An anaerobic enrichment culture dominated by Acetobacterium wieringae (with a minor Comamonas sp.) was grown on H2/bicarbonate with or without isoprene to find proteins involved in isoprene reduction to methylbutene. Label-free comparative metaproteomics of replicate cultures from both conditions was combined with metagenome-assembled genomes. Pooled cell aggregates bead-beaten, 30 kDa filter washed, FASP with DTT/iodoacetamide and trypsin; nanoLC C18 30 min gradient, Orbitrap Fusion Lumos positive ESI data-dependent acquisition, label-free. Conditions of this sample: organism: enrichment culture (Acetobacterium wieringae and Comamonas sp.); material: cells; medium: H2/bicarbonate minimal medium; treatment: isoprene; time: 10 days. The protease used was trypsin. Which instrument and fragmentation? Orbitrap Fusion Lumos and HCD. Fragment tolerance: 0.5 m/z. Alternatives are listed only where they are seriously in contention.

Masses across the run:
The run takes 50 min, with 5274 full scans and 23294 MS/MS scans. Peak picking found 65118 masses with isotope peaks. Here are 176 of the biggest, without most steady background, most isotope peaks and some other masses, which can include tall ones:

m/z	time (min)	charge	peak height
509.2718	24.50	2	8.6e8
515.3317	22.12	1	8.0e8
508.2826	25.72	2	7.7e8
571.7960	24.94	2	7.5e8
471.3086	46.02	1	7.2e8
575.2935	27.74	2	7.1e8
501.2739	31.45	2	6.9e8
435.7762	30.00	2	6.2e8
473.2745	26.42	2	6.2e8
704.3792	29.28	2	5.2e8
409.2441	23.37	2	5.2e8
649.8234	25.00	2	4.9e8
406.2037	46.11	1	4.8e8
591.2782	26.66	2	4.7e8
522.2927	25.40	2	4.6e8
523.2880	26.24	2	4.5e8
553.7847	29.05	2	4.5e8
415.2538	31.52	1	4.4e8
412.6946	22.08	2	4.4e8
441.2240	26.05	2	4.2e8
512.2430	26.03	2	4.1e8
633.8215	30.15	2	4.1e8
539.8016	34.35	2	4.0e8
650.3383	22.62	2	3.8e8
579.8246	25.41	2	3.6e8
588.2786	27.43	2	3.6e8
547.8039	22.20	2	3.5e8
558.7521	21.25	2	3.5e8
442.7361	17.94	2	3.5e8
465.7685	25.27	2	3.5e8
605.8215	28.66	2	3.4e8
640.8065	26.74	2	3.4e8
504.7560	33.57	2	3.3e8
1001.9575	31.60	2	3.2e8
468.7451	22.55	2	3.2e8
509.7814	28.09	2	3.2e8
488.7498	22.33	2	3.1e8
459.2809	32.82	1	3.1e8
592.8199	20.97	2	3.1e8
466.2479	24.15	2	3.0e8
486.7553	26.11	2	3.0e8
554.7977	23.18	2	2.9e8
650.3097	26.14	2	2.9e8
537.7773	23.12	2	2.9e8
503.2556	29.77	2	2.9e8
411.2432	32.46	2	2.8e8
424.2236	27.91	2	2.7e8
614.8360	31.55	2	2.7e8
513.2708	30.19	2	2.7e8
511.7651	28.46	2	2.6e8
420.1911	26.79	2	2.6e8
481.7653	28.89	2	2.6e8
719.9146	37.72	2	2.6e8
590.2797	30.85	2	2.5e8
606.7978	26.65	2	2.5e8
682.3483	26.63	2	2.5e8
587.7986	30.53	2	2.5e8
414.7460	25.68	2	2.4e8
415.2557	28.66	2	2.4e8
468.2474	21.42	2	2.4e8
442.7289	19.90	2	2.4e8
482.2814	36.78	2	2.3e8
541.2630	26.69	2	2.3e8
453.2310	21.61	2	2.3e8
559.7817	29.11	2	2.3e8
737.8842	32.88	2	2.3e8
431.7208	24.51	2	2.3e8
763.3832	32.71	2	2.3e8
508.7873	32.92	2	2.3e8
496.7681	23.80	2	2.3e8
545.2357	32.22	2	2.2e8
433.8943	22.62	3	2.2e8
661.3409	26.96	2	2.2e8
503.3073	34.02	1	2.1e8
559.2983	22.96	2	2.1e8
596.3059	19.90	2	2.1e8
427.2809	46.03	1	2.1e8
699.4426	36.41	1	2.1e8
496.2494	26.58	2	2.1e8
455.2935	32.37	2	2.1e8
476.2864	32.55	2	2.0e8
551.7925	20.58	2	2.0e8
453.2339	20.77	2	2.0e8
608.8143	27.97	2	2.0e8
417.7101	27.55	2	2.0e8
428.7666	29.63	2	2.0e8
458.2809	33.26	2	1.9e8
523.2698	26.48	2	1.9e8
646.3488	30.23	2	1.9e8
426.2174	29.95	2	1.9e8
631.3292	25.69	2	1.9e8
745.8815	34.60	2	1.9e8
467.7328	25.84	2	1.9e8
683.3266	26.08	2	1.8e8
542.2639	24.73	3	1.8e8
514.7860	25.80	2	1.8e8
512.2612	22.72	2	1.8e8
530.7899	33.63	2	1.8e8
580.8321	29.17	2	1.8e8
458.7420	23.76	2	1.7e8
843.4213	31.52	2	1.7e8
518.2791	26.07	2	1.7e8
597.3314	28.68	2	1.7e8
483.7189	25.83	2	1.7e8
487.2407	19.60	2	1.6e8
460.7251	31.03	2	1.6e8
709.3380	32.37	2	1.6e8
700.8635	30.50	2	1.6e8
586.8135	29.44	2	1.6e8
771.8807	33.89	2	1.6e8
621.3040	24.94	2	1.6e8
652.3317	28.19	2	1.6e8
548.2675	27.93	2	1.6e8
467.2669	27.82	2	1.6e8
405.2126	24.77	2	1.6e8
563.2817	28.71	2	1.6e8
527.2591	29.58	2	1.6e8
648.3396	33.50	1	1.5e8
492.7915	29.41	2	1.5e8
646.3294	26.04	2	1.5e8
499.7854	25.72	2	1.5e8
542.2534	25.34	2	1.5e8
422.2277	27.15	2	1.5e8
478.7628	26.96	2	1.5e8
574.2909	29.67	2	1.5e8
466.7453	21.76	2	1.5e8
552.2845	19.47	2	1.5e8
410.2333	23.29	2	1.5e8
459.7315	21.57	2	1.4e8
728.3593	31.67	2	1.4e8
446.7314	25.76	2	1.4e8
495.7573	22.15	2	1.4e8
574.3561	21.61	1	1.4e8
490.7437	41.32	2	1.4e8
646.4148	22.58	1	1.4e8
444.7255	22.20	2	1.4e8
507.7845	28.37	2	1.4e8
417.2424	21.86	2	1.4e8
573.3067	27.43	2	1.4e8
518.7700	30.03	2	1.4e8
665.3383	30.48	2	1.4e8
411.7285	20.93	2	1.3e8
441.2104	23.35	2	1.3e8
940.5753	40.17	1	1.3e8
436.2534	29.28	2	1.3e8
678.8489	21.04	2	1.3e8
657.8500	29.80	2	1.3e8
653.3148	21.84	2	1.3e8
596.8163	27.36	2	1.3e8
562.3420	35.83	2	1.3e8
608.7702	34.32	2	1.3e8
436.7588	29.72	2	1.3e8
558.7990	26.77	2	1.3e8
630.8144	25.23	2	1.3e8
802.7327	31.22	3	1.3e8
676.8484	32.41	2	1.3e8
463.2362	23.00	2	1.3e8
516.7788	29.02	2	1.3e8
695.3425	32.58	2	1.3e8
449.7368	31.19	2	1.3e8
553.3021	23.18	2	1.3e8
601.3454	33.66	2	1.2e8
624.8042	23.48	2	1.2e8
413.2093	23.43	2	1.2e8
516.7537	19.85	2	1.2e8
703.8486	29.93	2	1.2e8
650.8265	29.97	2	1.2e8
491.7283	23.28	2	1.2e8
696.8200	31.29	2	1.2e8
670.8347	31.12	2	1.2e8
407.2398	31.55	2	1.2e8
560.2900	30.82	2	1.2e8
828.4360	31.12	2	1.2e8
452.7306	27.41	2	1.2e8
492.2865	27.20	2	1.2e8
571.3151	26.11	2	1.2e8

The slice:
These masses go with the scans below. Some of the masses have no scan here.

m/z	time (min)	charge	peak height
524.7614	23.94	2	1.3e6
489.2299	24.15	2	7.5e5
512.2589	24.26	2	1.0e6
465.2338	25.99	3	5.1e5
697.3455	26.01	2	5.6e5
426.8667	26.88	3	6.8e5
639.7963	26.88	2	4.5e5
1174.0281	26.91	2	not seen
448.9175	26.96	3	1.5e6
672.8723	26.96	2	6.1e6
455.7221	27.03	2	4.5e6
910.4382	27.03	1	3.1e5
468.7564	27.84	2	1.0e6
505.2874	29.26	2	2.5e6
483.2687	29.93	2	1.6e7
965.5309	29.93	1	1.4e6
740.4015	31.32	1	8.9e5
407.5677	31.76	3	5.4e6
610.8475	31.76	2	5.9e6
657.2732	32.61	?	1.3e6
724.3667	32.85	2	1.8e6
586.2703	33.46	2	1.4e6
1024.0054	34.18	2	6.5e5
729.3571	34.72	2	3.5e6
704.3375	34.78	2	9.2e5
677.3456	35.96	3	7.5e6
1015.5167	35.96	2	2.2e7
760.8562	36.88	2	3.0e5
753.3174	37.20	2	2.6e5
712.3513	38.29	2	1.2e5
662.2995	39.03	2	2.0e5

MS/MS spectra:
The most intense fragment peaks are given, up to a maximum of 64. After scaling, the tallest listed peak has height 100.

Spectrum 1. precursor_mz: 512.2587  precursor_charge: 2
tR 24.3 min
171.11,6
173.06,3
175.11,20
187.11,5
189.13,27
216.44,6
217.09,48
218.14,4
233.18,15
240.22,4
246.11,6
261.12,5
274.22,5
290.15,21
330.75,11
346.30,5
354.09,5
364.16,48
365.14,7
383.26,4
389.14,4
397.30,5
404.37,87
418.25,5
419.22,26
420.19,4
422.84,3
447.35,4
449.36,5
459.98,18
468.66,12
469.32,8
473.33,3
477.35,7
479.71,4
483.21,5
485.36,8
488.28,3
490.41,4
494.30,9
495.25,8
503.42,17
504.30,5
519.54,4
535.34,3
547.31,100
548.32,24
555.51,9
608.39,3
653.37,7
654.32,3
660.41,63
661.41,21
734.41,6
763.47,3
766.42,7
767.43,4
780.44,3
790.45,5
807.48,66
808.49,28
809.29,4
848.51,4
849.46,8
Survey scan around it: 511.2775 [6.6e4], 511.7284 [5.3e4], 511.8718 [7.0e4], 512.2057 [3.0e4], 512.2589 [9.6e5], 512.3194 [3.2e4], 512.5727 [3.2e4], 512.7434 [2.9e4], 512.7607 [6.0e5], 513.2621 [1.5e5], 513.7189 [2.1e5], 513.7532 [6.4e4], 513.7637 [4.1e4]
Peak assignments: 175.11 (y1 +R), 290.15 (y2 +D), 419.22 (y3 +E), 547.31 (y4 +K), 660.41 (y5 +I), 330.75 (y5²⁺), 807.48 (y6 +F), 404.37 (y6²⁺), 468.66 (y7²⁺ +E), 217.09 (b2 +SE), 364.16 (b3 +F), 477.35 (b4 +I), 734.41 (b6 +KE), 849.46 (b7 +D), 790.45 (y6-NH3), 459.98 (y7-H2O²⁺), 189.13 (a2), 503.42 (prec-H2O²⁺), 365.14 (b3 iso1), 420.19 (y3 iso1), 548.32 (y4 iso1), 661.41 (y5 iso1), 808.49 (y6 iso1)
Peptide call: SEFIKEDR [99%]

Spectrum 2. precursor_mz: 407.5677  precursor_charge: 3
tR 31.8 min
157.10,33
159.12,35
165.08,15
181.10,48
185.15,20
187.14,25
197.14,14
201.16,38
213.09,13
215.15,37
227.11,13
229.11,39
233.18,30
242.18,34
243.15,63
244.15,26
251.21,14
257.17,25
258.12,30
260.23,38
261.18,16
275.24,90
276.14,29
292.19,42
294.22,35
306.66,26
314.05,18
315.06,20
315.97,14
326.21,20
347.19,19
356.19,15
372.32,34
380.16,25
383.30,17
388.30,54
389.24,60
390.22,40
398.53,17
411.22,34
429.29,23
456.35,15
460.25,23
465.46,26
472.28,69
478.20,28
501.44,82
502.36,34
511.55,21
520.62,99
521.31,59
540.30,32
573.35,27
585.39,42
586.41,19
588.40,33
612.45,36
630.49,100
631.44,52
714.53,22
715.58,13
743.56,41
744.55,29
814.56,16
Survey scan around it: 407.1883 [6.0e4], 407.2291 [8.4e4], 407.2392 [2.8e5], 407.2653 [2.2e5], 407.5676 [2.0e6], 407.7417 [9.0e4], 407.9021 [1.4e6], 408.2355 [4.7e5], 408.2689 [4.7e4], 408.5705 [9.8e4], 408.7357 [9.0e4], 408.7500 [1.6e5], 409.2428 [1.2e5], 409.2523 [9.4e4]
Peak assignments: 275.24 (y2 +KK), 388.30 (y3 +I), 501.44 (y4 +L), 251.21 (y4²⁺), 630.49 (y5 +E), 743.56 (y6 +L), 372.32 (y6²⁺), 814.56 (y7 +A), 465.46 (y8²⁺ +D), 292.19 (b2 +YQ), 478.20 (b4 +DA), 389.24 (b3-H2O), 460.25 (b4-H2O), 573.35 (b5-H2O), 502.36 (y4 iso1), 631.44 (y5 iso1)
Peptide call: YQDALELIKK [99%]

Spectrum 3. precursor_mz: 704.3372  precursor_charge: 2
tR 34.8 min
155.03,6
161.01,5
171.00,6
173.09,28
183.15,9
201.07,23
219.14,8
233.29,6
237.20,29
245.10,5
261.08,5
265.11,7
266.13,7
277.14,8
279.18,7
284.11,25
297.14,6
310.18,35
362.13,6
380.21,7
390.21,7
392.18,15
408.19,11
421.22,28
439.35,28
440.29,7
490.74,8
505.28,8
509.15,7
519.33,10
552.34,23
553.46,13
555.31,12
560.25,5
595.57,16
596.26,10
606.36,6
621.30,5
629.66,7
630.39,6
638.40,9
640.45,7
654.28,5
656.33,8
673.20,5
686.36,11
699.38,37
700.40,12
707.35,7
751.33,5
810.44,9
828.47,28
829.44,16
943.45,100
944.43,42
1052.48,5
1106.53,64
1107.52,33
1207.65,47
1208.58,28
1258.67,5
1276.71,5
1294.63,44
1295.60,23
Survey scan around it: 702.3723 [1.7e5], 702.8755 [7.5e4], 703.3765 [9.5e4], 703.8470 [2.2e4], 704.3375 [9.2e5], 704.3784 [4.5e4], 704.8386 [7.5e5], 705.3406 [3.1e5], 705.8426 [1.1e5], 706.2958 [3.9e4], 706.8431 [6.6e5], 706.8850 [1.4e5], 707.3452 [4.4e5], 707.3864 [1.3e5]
Peak assignments: 310.18 (y2 +YK), 439.35 (y3 +E), 552.34 (y4 +I), 699.38 (y5 +F), 828.47 (y6 +E), 943.45 (y7 +D), 1106.53 (y8 +Y), 1207.65 (y9 +T), 1294.63 (y10 +S), 201.07 (b2 +LS), 421.22 (y3-H2O), 810.44 (y6-H2O), 1276.71 (y10-H2O), 183.15 (b2-H2O), 284.11 (b3-H2O), 173.09 (a2), 440.29 (y3 iso1), 700.40 (y5 iso1), 829.44 (y6 iso1), 944.43 (y7 iso1), 1107.52 (y8 iso1), 1208.58 (y9 iso1), 1295.60 (y10 iso1)
Peptide call: LSTYDEFIEYK [99%]

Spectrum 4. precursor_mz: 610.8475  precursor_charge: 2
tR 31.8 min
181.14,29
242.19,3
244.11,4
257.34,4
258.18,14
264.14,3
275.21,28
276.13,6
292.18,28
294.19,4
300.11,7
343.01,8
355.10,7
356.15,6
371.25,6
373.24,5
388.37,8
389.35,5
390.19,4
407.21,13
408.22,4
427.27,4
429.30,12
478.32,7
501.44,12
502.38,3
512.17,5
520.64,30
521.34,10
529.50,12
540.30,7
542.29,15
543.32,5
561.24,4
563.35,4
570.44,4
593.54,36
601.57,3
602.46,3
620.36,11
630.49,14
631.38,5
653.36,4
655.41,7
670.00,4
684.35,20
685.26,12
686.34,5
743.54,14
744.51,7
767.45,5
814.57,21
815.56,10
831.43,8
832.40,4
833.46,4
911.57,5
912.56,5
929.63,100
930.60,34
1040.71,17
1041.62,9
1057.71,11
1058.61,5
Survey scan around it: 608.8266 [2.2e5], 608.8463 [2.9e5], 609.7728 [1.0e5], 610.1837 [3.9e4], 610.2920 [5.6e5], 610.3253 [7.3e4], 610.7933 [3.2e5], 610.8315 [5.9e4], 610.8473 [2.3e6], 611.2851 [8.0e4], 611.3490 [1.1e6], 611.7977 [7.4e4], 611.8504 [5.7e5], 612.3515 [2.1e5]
Same neutral mass as scan 2, in a different charge state and at about the same time. Shared peaks include that scan's b2, b4, y2, y3, y4, y5, y6 and y7.
Peak assignments: 275.21 (y2 +KK), 388.37 (y3 +I), 501.44 (y4 +L), 630.49 (y5 +E), 743.54 (y6 +L), 814.57 (y7 +A), 929.63 (y8 +D), 1057.71 (y9 +Q), 529.50 (y9²⁺), 292.18 (b2 +YQ), 407.21 (b3 +D), 478.32 (b4 +A), 833.46 (b7 +LEL), 257.34 (y2-H2O), 258.18 (y2-NH3), 371.25 (y3-NH3), 911.57 (y8-H2O), 912.56 (y8-NH3), 1040.71 (y9-NH3), 264.14 (a2), 563.35 (a5), 408.22 (b3 iso1), 502.38 (y4 iso1), 631.38 (y5 iso1), 744.51 (y6 iso1), 815.56 (y7 iso1), 930.60 (y8 iso1), 1041.62 (y9-NH3 iso1), 1058.61 (y9 iso1)
Peptide call: YQDALELIKK [99%]

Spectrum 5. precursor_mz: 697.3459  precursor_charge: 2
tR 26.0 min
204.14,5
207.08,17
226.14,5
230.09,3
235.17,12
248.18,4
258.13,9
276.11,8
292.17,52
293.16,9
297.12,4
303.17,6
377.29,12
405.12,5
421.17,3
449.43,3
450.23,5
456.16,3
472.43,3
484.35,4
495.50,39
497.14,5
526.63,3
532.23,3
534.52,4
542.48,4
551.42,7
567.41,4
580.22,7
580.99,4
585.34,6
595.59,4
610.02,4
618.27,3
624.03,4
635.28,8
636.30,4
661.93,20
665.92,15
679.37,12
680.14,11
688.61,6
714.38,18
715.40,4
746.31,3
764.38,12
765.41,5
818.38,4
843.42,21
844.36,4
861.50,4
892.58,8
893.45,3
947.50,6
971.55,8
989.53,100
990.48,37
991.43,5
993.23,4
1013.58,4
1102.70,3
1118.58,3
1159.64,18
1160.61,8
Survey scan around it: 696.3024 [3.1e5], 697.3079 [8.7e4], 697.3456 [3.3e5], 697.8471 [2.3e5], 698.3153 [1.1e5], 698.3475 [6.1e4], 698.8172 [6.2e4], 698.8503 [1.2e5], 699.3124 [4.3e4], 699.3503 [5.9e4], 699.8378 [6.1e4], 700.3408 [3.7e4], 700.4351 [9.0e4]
Peak assignments: 276.11 (y2 +EK), 635.28 (y5 +TEE), 764.38 (y6 +E), 892.58 (y7 +K), 989.53 (y8 +P), 1102.70 (y9 +L), 1159.64 (y10 +G), 661.93 (y11²⁺ +Y), 235.17 (b2 +AY), 292.17 (b3 +G), 1118.58 (b10), 258.13 (y2-H2O), 618.27 (y5-NH3), 746.31 (y6-H2O), 484.35 (b5-H2O), 843.42 (b8-NH3), 207.08 (a2), 377.29 (a4), 495.50 (y8²⁺ or b9²⁺), 971.55 (b9-H2O or y8-H2O), 765.41 (y6 iso1), 844.36 (b8-NH3 iso1), 893.45 (y7 iso1), 990.48 (y8 iso1), 1160.61 (y10 iso1)
Peptide call: AYGLPKETEEEK [99%]

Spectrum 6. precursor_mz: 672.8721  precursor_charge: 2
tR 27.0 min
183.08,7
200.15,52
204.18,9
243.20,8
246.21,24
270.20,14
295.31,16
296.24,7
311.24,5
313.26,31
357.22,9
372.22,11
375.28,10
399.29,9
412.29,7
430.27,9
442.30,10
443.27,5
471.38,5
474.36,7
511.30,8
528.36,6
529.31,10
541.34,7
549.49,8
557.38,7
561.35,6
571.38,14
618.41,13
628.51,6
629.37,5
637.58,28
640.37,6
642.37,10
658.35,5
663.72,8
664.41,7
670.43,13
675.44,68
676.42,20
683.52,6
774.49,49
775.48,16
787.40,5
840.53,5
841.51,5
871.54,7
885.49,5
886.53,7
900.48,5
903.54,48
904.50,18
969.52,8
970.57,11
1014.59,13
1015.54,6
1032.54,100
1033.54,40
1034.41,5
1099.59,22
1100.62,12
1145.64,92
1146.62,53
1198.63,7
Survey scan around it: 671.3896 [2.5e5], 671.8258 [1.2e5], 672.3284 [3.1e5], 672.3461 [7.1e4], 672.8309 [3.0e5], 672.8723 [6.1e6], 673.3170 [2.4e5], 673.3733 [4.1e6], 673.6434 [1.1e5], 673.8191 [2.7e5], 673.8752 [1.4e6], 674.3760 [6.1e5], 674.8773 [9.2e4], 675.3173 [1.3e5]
Peak assignments: 246.21 (y2 +VK), 375.28 (y3 +E), 474.36 (y4 +V), 561.35 (y5 +S), 618.41 (y6 +G), 675.44 (y7 +G), 774.49 (y8 +V), 903.54 (y9 +E), 1032.54 (y10 +E), 1145.64 (y11 +I), 637.58 (y12²⁺ +K), 200.15 (b2 +AK), 313.26 (b3 +I), 442.30 (b4 +E), 571.38 (b5 +E), 670.43 (b6 +V), 871.54 (b9 +GGS), 970.57 (b10 +V), 1099.59 (b11 +E), 1198.63 (b12 +V), 357.22 (y3-H2O), 658.35 (y7-NH3), 885.49 (y9-H2O), 886.53 (y9-NH3), 1014.59 (y10-H2O), 183.08 (b2-NH3), 295.31 (b3-H2O), 663.72 (prec-H2O²⁺), 676.42 (y7 iso1), 775.48 (y8 iso1), 904.50 (y9 iso1), 1033.54 (y10 iso1), 1100.62 (b11 iso1), 1146.62 (y11 iso1)
Peptide call: AKIEEVGGSVEVK [99%]

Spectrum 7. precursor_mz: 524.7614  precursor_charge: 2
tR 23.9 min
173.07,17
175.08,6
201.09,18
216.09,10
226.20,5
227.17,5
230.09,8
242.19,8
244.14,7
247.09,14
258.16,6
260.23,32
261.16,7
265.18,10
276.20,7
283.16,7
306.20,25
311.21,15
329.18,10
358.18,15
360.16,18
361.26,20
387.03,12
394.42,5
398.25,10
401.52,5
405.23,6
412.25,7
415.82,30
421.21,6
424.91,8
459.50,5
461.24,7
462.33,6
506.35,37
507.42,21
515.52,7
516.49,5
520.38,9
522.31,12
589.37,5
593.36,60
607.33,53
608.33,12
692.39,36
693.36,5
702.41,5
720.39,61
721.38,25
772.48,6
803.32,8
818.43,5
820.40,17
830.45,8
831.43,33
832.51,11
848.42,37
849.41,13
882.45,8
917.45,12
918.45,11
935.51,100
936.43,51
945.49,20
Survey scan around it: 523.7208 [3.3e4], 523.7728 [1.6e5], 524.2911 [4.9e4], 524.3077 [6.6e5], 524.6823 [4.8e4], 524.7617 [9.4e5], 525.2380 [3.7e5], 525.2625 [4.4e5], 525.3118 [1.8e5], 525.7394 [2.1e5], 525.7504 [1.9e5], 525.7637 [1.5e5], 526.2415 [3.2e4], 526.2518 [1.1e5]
Peak assignments: 276.20 (y2 +EK), 405.23 (y3 +E), 520.38 (y4 +D), 607.33 (y5 +S), 720.39 (y6 +L), 848.42 (y7 +Q), 424.91 (y7²⁺), 935.51 (y8 +S), 201.09 (b2 +IS), 329.18 (b3 +Q), 258.16 (y2-H2O), 589.37 (y5-H2O), 702.41 (y6-H2O), 830.45 (y7-H2O), 831.43 (y7-NH3), 917.45 (y8-H2O), 311.21 (b3-H2O), 173.07 (a2), 608.33 (y5 iso1), 721.38 (y6 iso1), 832.51 (y7-NH3 iso1), 849.41 (y7 iso1), 936.43 (y8 iso1)
Peptide call: ISQLSDEEK [99%]

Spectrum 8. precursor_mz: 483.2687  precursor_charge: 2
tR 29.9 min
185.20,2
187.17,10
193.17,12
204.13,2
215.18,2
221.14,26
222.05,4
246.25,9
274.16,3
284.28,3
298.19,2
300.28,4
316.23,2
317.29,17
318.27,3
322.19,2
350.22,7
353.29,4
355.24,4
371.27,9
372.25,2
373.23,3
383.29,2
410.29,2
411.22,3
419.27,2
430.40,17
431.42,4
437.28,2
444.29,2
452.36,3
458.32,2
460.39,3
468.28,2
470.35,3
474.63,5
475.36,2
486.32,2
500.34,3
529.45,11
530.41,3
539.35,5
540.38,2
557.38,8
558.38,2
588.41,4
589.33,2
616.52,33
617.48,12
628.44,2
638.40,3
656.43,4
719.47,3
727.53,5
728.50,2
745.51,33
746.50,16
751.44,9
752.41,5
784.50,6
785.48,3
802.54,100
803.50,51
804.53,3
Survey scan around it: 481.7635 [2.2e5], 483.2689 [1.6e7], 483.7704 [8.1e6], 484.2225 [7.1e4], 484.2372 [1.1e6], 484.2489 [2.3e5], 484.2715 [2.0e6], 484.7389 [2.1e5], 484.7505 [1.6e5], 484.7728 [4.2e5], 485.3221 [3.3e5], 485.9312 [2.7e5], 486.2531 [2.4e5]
Peak assignments: 246.25 (y2 +VK), 317.29 (y3 +A), 430.40 (y4 +L), 529.45 (y5 +V), 616.52 (y6 +S), 745.51 (y7 +E), 802.54 (y8 +G), 221.14 (b2 +YG), 350.22 (b3 +E), 437.28 (b4 +S), 727.53 (y7-H2O), 784.50 (y8-H2O), 419.27 (b4-H2O), 193.17 (a2), 322.19 (a3), 431.42 (y4 iso1), 530.41 (y5 iso1), 617.48 (y6 iso1), 746.50 (y7 iso1), 803.50 (y8 iso1)
Peptide call: YGESVLAVK [99%]

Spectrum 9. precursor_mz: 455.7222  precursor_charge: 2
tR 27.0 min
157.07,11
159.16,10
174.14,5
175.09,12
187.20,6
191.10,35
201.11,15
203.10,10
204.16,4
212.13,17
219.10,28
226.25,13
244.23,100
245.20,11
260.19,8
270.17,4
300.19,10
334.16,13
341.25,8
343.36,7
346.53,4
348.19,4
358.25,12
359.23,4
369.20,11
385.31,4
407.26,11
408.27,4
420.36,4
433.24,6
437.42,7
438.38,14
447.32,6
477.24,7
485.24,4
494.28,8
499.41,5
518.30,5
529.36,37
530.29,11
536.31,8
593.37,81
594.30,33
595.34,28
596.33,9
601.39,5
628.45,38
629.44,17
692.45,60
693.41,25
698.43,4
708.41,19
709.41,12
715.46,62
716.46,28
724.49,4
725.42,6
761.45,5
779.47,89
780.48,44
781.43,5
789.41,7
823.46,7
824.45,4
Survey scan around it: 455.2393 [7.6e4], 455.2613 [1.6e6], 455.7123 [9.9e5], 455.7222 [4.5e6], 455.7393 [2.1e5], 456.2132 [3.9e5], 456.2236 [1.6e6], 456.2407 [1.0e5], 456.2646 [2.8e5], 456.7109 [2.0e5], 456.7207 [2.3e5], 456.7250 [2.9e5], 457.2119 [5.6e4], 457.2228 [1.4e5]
Peak assignments: 260.19 (y2 +LK), 407.26 (y3 +M[Oxidation]), 536.31 (y4 +E), 593.37 (y5 +G), 692.45 (y6 +V), 779.47 (y7 +S), 219.10 (b2 +MS), 518.30 (y4-H2O), 761.45 (y7-H2O), 201.11 (b2-H2O), 300.19 (b3-H2O), 191.10 (a2), 408.27 (y3 iso1), 594.30 (y5 iso1), 693.41 (y6 iso1), 780.48 (y7 iso1)
Peptide call: MSVGEM[Oxidation]LK [99%]

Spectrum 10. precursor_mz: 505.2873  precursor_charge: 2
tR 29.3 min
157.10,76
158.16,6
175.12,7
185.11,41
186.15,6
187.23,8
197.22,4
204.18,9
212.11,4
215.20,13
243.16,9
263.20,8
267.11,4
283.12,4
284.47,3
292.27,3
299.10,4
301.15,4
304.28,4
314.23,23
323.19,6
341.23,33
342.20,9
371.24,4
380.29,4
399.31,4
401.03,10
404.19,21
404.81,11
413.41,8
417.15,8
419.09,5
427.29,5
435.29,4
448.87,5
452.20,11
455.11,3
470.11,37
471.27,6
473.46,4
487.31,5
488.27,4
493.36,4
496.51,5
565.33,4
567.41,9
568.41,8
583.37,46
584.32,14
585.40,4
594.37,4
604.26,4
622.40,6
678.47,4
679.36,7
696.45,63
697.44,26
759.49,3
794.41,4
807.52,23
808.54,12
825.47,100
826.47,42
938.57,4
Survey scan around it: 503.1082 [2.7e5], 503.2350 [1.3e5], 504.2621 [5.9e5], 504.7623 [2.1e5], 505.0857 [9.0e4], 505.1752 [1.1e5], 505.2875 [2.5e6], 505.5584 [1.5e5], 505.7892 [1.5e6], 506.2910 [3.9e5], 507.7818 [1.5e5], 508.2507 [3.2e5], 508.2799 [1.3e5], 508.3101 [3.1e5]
Peak assignments: 204.18 (y2 +GK), 341.23 (y3 +H), 583.37 (y5 +LE), 292.27 (y5²⁺), 696.45 (y6 +I), 825.47 (y7 +E), 413.41 (y7²⁺), 938.57 (y8 +L), 185.11 (b2 +AL), 314.23 (b3 +E), 427.29 (b4 +I), 187.23 (y2-NH3), 323.19 (y3-H2O), 452.20 (y4-H2O), 565.33 (y5-H2O), 678.47 (y6-H2O), 679.36 (y6-NH3), 807.52 (y7-H2O), 157.10 (a2), 399.31 (a4), 470.11 (y8²⁺ or y4), 584.32 (y5 iso1), 697.44 (y6 iso1), 808.54 (y7-H2O iso1), 826.47 (y7 iso1)
Peptide call: ALEILEHGK [99%]

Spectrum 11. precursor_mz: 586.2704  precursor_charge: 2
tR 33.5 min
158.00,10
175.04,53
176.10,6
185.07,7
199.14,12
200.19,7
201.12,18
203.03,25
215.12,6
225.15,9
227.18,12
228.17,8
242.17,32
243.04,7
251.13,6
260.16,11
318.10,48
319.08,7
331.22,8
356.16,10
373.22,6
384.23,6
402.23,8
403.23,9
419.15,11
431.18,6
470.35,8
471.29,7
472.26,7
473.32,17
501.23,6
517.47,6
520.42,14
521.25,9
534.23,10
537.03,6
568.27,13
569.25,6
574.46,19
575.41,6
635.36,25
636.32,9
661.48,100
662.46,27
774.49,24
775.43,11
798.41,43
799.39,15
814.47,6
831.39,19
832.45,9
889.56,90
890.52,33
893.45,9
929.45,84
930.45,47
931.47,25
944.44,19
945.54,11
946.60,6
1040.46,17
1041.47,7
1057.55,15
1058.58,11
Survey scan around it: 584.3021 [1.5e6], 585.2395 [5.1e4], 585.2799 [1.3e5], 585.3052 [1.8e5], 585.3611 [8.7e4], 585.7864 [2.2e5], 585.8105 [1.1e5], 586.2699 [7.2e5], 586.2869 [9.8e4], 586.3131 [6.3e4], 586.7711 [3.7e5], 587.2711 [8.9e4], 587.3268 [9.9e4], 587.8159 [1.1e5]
Peak assignments: 175.04 (y1 +R), 930.45 (y8), 185.07 (b2 +AL), 242.17 (b3 +G), 356.16 (b4 +N), 568.27 (b6 +DP), 798.41 (b8 +DD), 472.26 (y4-NH3), 225.15 (b3-NH3), 569.25 (b6 iso1), 799.39 (b8 iso1), 931.47 (y8 iso1)
Peptide call: ALGNDPDDAQR [65%]

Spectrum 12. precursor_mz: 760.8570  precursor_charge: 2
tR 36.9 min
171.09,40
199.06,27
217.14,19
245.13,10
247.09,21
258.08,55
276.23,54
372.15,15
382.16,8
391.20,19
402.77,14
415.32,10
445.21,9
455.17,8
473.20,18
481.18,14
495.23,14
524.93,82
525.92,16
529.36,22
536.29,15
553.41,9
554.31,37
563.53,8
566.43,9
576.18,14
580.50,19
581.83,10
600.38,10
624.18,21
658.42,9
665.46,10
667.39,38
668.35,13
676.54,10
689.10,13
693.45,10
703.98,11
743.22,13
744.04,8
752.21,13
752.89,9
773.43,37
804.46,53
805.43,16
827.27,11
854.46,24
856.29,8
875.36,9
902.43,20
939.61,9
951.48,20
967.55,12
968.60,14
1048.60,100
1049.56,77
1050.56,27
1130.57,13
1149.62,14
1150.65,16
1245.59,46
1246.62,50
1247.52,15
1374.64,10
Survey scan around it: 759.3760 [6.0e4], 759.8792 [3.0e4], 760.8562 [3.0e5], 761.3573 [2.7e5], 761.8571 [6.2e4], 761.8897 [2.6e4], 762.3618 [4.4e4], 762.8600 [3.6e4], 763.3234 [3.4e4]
Peak assignments: 276.23 (y2 +EK), 391.20 (y3 +D), 554.31 (y4 +Y), 667.39 (y5 +L), 804.46 (y6 +H), 402.77 (y6²⁺), 951.48 (y7 +F), 1048.60 (y8 +P), 524.93 (y8²⁺), 1149.62 (y9 +T), 1246.62 (y10 +P), 372.15 (b3 +[Gln->pyro-Glu]-QYP), 473.20 (b4 +T), 854.46 (b7 +PFH), 967.55 (b8 +L), 1130.57 (b9 +Y), 1245.59 (b10 +D), 1374.64 (b11 +E), 536.29 (y4-H2O), 258.08 (b2-NH3), 455.17 (b4-H2O), 247.09 (a2), 445.21 (a4), 752.21 (prec-H2O²⁺), 668.35 (y5 iso1), 805.43 (y6 iso1), 1049.56 (y8 iso1), 1247.52 (y10 iso1)
Peptide call: [Gln->pyro-Glu]-QYPTPFHLYDEK [99%]

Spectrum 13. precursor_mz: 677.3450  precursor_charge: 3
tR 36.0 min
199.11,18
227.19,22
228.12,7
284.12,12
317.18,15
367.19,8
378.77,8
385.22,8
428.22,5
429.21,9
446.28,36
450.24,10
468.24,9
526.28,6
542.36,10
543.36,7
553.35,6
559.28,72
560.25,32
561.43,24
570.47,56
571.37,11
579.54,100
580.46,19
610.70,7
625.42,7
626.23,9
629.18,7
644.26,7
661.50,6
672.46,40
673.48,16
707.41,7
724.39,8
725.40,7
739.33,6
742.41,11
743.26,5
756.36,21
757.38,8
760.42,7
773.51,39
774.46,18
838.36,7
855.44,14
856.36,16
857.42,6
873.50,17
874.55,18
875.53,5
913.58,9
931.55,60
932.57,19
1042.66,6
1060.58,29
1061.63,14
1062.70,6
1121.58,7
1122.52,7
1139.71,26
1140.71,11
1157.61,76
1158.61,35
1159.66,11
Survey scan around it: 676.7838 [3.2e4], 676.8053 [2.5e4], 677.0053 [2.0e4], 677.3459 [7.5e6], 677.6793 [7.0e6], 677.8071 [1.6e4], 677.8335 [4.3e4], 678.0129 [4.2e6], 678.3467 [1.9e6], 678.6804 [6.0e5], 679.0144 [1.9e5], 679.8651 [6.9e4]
Peak assignments: 317.18 (y3 +AAR), 446.28 (y4 +E), 559.28 (y5 +L), 672.46 (y6 +I), 773.51 (y7 +T), 874.55 (y8 +T), 931.55 (y9 +G), 1060.58 (y10 +E), 1157.61 (y11 +P), 579.54 (y11²⁺), 428.22 (y4-H2O), 429.21 (y4-NH3), 913.58 (y9-H2O), 1042.66 (y10-H2O), 756.36 (b7-H2O), 855.44 (b8-H2O), 856.36 (b8-NH3), 385.22 (a4), 542.36 (b5 or y5-NH3), 873.50 (b8 or y16²⁺), 560.25 (y5 iso1), 673.48 (y6 iso1), 875.53 (y8 iso1), 932.57 (y9 iso1), 1061.63 (y10 iso1), 1158.61 (y11 iso1)
Peptide call: INGQEMTVPEGTTILEAAR [99%]

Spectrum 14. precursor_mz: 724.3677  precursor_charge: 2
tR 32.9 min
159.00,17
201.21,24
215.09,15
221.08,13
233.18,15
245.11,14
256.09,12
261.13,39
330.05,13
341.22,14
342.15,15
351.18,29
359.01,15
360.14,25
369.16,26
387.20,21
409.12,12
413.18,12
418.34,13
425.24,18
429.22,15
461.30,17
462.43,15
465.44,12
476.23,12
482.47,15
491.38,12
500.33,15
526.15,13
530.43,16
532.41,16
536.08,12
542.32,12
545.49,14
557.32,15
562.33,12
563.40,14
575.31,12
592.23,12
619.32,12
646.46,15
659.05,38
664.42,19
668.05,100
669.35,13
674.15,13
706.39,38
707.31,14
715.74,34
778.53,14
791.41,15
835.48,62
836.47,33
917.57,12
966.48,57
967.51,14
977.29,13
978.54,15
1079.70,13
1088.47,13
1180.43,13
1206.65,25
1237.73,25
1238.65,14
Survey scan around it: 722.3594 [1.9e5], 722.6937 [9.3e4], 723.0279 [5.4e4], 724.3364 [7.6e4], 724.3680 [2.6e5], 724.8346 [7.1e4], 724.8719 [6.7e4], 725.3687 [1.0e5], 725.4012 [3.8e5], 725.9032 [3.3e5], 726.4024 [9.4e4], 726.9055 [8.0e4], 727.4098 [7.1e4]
Peak assignments: 261.13 (y3 +GGK), 360.14 (y4 +V), 491.38 (y5 +M), 592.23 (y6 +T), 778.53 (y8 +GE), 835.48 (y9 +G), 418.34 (y9²⁺), 966.48 (y10 +M), 1079.70 (y11 +I), 1180.43 (y12 +T), 1237.73 (y13 +G), 619.32 (y13²⁺), 668.05 (y14²⁺ +P), 369.16 (b4), 482.47 (b5 +I), 1088.47 (b11), 342.15 (y4-H2O), 575.31 (y6-NH3), 659.05 (y14-H2O²⁺), 351.18 (b4-H2O), 341.22 (a4), 715.74 (prec-H2O²⁺), 836.47 (y9 iso1), 967.51 (y10 iso1), 1238.65 (y13 iso1)
Peptide call: IPGTIMGGETMVGGK [99%]

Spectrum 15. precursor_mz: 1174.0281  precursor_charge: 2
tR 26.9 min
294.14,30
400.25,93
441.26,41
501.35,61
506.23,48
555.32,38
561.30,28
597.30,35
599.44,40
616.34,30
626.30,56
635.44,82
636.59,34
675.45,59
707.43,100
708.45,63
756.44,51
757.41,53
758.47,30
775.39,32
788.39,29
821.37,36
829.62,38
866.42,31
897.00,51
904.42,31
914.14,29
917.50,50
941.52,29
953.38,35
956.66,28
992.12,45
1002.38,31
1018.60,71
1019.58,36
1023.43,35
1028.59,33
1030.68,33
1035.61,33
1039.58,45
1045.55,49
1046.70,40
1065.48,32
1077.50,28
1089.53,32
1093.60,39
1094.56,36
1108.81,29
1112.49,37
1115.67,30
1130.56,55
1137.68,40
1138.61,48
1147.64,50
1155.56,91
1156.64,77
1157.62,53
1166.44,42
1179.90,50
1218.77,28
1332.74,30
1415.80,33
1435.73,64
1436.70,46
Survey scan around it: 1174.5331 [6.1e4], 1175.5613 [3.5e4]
Peak assignments: 561.30 (y5), 675.45 (y6 +N), 917.50 (y8 +EI), 1018.60 (y9 +T), 1147.64 (y10 +E), 1218.77 (y11 +A), 1332.74 (y12 +N), 897.00 (y16²⁺), 555.32 (b5), 626.30 (b6 +A), 294.14 (b3-NH3), 788.39 (y7 or y14-H2O²⁺), 1019.58 (y9 iso1)
Peptide call: NPVDEAQNM[Oxidation]NAETEINTQANK [99%]

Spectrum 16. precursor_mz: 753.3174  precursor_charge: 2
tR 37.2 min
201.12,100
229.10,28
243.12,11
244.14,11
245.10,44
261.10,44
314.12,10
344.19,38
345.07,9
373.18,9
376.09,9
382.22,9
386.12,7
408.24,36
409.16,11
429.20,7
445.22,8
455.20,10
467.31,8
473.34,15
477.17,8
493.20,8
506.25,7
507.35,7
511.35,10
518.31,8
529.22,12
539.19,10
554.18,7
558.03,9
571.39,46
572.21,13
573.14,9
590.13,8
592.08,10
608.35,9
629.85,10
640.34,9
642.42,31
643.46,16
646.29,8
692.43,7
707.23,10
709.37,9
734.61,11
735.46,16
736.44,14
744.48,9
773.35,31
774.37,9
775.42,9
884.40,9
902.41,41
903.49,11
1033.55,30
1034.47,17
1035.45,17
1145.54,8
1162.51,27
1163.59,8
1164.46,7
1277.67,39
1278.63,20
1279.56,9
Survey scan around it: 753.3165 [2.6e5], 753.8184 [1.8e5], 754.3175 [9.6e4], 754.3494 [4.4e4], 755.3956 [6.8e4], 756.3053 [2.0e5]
Peak assignments: 261.10 (y2 +NK), 408.24 (y3 +F), 571.39 (y4 +Y), 642.42 (y5 +A), 773.35 (y6 +M), 902.41 (y7 +E), 1033.55 (y8 +M), 1162.51 (y9 +E), 1277.67 (y10 +D), 229.10 (b2 +DL), 344.19 (b3 +D), 473.34 (b4 +E), 243.12 (y2-H2O), 554.18 (y4-NH3), 884.40 (y7-H2O), 1145.54 (y9-NH3), 455.20 (b4-H2O), 201.12 (a2), 445.22 (a4), 744.48 (prec-H2O²⁺), 409.16 (y3 iso1), 572.21 (y4 iso1), 643.46 (y5 iso1), 774.37 (y6 iso1), 903.49 (y7 iso1), 1034.47 (y8 iso1), 1163.59 (y9 iso1), 1278.63 (y10 iso1)
Peptide call: DLDEMEMAYFNK [99%]

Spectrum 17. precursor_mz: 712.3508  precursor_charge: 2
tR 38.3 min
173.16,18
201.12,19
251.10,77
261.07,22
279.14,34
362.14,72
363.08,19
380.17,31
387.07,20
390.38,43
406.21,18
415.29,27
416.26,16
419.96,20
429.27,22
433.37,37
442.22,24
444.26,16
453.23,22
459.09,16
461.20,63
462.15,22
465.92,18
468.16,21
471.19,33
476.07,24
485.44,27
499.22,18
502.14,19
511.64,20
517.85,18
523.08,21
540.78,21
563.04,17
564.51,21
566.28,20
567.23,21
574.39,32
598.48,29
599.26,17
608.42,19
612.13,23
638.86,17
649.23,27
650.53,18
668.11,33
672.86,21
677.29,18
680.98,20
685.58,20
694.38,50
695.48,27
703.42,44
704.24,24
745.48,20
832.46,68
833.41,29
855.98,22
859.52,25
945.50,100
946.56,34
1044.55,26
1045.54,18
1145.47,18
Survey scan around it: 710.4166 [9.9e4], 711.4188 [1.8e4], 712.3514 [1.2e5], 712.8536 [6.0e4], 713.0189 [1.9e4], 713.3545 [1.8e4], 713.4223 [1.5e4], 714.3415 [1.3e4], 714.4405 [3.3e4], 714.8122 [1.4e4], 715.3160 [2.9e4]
Peak assignments: 390.38 (y3 +NEK), 574.39 (y5 +LA), 832.46 (y7 +EE), 945.50 (y8 +L), 1044.55 (y9 +V), 523.08 (y9²⁺), 279.14 (b2 +DY), 380.17 (b3 +T), 444.26 (y4-NH3), 261.07 (b2-H2O), 362.14 (b3-H2O), 251.10 (a2), 461.20 (y4 or b4-H2O), 363.08 (b3-H2O iso1), 833.41 (y7 iso1), 946.56 (y8 iso1), 1045.54 (y9 iso1)
Peptide call: DYTVLEELANEK [99%]

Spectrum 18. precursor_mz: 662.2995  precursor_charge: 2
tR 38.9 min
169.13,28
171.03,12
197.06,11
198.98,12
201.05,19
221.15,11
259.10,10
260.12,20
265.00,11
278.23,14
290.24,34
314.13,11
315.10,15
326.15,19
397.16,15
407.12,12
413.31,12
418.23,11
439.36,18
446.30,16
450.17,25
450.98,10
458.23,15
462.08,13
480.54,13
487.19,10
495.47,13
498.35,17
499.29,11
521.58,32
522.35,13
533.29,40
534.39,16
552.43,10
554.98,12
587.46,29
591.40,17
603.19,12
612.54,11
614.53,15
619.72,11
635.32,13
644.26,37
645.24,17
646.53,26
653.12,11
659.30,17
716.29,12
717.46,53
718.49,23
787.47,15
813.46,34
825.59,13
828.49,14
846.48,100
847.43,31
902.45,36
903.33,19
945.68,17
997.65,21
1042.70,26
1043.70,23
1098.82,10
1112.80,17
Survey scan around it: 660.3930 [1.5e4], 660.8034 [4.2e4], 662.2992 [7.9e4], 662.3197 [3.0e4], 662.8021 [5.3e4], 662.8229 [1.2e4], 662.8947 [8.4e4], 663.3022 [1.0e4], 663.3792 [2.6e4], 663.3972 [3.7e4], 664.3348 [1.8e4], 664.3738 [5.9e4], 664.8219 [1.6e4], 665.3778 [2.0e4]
Peak assignments: no ion series assigned
Peptide call: unassigned

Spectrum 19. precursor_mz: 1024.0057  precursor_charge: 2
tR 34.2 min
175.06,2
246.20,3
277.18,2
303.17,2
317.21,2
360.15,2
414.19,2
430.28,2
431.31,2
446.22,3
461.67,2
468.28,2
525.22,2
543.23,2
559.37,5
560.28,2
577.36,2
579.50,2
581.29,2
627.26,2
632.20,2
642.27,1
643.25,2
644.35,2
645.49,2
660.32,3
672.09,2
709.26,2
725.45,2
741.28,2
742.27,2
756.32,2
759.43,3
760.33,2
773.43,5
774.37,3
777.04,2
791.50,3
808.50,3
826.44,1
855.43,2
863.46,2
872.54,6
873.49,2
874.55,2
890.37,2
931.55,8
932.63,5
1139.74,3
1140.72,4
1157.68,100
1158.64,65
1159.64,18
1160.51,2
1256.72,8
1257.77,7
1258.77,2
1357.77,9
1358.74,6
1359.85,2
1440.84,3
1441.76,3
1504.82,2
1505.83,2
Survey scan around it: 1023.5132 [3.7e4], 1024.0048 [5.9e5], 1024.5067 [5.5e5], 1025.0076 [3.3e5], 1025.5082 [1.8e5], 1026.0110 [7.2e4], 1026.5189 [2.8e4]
Relative to scan 13, this peptide measures about 16.98 Da heavier. The peaks in common include scan 13's y3, y4, y5, y9, y11 and y11²⁺.
Peak assignments: 246.20 (y2 +AR), 317.21 (y3 +A), 446.22 (y4 +E), 559.37 (y5 +L), 931.55 (y9), 1157.68 (y11 +PE), 579.50 (y11²⁺), 1256.72 (y12 +V), 1357.77 (y13 +T), 1504.82 (y14 +M[Oxidation]), 414.19 (b4), 543.23 (b5 +E), 791.50 (b7 +M[Oxidation]T), 890.37 (b8 +V), 1139.74 (y11-H2O), 1140.72 (y11-NH3), 808.50 (y15-H2O²⁺), 525.22 (b5-H2O), 560.28 (y5 iso1), 932.63 (y9 iso1), 1158.64 (y11 iso1), 1257.77 (y12 iso1), 1505.83 (y14 iso1)
Peptide call: IN[Deamidated]GQEM[Oxidation]TVPEGTTILEAAR [95%]

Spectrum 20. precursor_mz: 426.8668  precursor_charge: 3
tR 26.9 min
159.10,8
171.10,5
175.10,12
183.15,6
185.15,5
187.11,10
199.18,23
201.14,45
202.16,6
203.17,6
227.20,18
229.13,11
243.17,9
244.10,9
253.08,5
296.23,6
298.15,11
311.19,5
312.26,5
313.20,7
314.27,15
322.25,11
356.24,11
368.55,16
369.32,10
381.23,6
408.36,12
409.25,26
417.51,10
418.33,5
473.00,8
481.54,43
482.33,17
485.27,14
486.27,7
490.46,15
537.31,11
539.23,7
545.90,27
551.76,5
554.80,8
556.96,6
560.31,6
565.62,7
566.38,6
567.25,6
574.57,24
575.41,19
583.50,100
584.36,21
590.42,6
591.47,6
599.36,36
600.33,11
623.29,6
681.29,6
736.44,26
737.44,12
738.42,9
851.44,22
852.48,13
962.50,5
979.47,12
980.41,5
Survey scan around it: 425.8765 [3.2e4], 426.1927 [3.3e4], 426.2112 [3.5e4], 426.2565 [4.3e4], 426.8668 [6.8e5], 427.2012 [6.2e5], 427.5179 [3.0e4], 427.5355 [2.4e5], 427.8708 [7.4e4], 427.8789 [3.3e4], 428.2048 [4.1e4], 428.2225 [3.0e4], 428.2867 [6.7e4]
Peak assignments: 175.10 (y1 +R), 322.25 (y2 +F), 485.27 (y3 +Y), 243.17 (y3²⁺), 599.36 (y4 +N), 736.44 (y5 +H), 851.44 (y6 +D), 979.47 (y7 +Q), 490.46 (y7²⁺), 554.80 (y8²⁺ +E), 583.50 (y9²⁺ +G), 171.10 (b2 +LG), 481.54 (y7-H2O²⁺), 545.90 (y8-H2O²⁺), 600.33 (y4 iso1), 737.44 (y5 iso1), 852.48 (y6 iso1), 980.41 (y7 iso1)
Peptide call: LGEQDHNYFR [99%]

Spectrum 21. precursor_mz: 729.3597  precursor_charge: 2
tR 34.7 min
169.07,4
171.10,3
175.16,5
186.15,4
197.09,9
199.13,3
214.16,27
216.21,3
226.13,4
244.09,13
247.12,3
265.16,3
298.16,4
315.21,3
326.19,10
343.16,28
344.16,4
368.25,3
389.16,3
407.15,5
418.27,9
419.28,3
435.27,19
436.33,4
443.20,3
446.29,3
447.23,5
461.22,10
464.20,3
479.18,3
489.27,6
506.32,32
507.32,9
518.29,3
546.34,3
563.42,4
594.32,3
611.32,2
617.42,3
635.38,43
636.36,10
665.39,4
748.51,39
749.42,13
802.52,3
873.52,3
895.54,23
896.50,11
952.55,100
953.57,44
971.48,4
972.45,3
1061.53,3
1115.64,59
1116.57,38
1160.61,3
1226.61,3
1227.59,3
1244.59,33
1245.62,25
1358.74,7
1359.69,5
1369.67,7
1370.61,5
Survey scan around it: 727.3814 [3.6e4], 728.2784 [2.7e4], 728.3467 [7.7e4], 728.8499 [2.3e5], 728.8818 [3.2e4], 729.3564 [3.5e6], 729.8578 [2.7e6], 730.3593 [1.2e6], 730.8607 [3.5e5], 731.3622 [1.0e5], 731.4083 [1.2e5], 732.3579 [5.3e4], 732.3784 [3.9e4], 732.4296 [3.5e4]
Peak assignments: 175.16 (y1 +R), 435.27 (y3 +PY), 635.38 (y5 +EA), 748.51 (y6 +I), 895.54 (y7 +F), 952.55 (y8 +G), 1115.64 (y9 +Y), 1244.59 (y10 +E), 1358.74 (y11 +N), 214.16 (b2 +VN), 343.16 (b3 +E), 563.42 (b5 +YG), 418.27 (y3-NH3), 617.42 (y5-H2O), 1226.61 (y10-H2O), 1227.59 (y10-NH3), 197.09 (b2-NH3), 326.19 (b3-NH3), 546.34 (b5-NH3), 186.15 (a2), 315.21 (a3), 506.32 (y4 or b4), 419.28 (y3-NH3 iso1), 436.33 (y3 iso1), 636.36 (y5 iso1), 749.42 (y6 iso1), 896.50 (y7 iso1), 953.57 (y8 iso1), 1116.57 (y9 iso1), 1245.62 (y10 iso1), 1359.69 (y11 iso1)
Peptide call: VNEYGFIEAPYR [99%]

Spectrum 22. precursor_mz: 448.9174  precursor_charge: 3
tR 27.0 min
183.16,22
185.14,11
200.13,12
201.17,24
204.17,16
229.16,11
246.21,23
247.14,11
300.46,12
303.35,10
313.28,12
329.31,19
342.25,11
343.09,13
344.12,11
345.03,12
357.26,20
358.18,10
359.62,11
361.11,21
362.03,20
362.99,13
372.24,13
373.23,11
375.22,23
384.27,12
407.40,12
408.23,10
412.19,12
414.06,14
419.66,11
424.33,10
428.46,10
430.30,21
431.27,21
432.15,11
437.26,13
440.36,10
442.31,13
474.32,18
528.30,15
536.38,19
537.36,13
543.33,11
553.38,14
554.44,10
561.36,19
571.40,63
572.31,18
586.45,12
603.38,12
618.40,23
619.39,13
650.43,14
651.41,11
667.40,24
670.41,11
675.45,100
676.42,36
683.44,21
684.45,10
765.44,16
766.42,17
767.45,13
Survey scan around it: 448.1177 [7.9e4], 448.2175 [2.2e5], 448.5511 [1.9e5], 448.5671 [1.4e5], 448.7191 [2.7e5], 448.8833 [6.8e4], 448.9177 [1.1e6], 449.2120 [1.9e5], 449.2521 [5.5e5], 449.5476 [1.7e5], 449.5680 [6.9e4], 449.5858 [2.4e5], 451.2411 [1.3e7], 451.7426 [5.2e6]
Same neutral mass as scan 6, at another charge and at about the same time. Recurring here: that scan's b5, b6, y2, y3, y4, y5, y6 and y7.
Peak assignments: 246.21 (y2 +VK), 375.22 (y3 +E), 474.32 (y4 +V), 561.36 (y5 +S), 618.40 (y6 +G), 675.45 (y7 +G), 200.13 (b2 +AK), 313.28 (b3 +I), 442.31 (b4 +E), 571.40 (b5 +E), 670.41 (b6 +V), 357.26 (y3-H2O), 183.16 (b2-NH3), 424.33 (b4-H2O), 543.33 (y5-H2O or a5), 572.31 (b5 iso1), 676.42 (y7 iso1)
Peptide call: AKIEEVGGSVEVK [99%]

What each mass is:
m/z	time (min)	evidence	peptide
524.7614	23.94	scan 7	ISQLSDEEK
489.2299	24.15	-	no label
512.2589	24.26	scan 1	SEFIKEDR
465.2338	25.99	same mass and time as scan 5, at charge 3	AYGLPKETEEEK
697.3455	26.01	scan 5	AYGLPKETEEEK
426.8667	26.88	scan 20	LGEQDHNYFR
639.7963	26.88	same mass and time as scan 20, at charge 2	LGEQDHNYFR
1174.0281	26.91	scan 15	NPVDEAQNM[Oxidation]NAETEINTQANK
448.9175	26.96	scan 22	AKIEEVGGSVEVK
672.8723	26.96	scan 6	AKIEEVGGSVEVK
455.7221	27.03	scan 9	MSVGEM[Oxidation]LK
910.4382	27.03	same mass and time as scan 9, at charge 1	MSVGEM[Oxidation]LK
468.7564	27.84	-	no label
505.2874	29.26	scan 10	ALEILEHGK
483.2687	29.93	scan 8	YGESVLAVK
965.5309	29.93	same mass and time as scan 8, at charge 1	YGESVLAVK
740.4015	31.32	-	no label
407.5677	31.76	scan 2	YQDALELIKK
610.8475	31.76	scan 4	YQDALELIKK
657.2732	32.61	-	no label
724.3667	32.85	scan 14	IPGTIMGGETMVGGK
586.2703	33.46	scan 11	ALGNDPDDAQR (uncertain)
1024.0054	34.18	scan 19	IN[Deamidated]GQEM[Oxidation]TVPEGTTILEAAR
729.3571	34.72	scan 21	VNEYGFIEAPYR
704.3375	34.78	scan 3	LSTYDEFIEYK
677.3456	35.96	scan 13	INGQEMTVPEGTTILEAAR
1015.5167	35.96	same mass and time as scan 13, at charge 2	INGQEMTVPEGTTILEAAR
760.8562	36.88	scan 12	[Gln->pyro-Glu]-QYPTPFHLYDEK
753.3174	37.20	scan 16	DLDEMEMAYFNK
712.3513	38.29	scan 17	DYTVLEELANEK
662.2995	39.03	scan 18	no label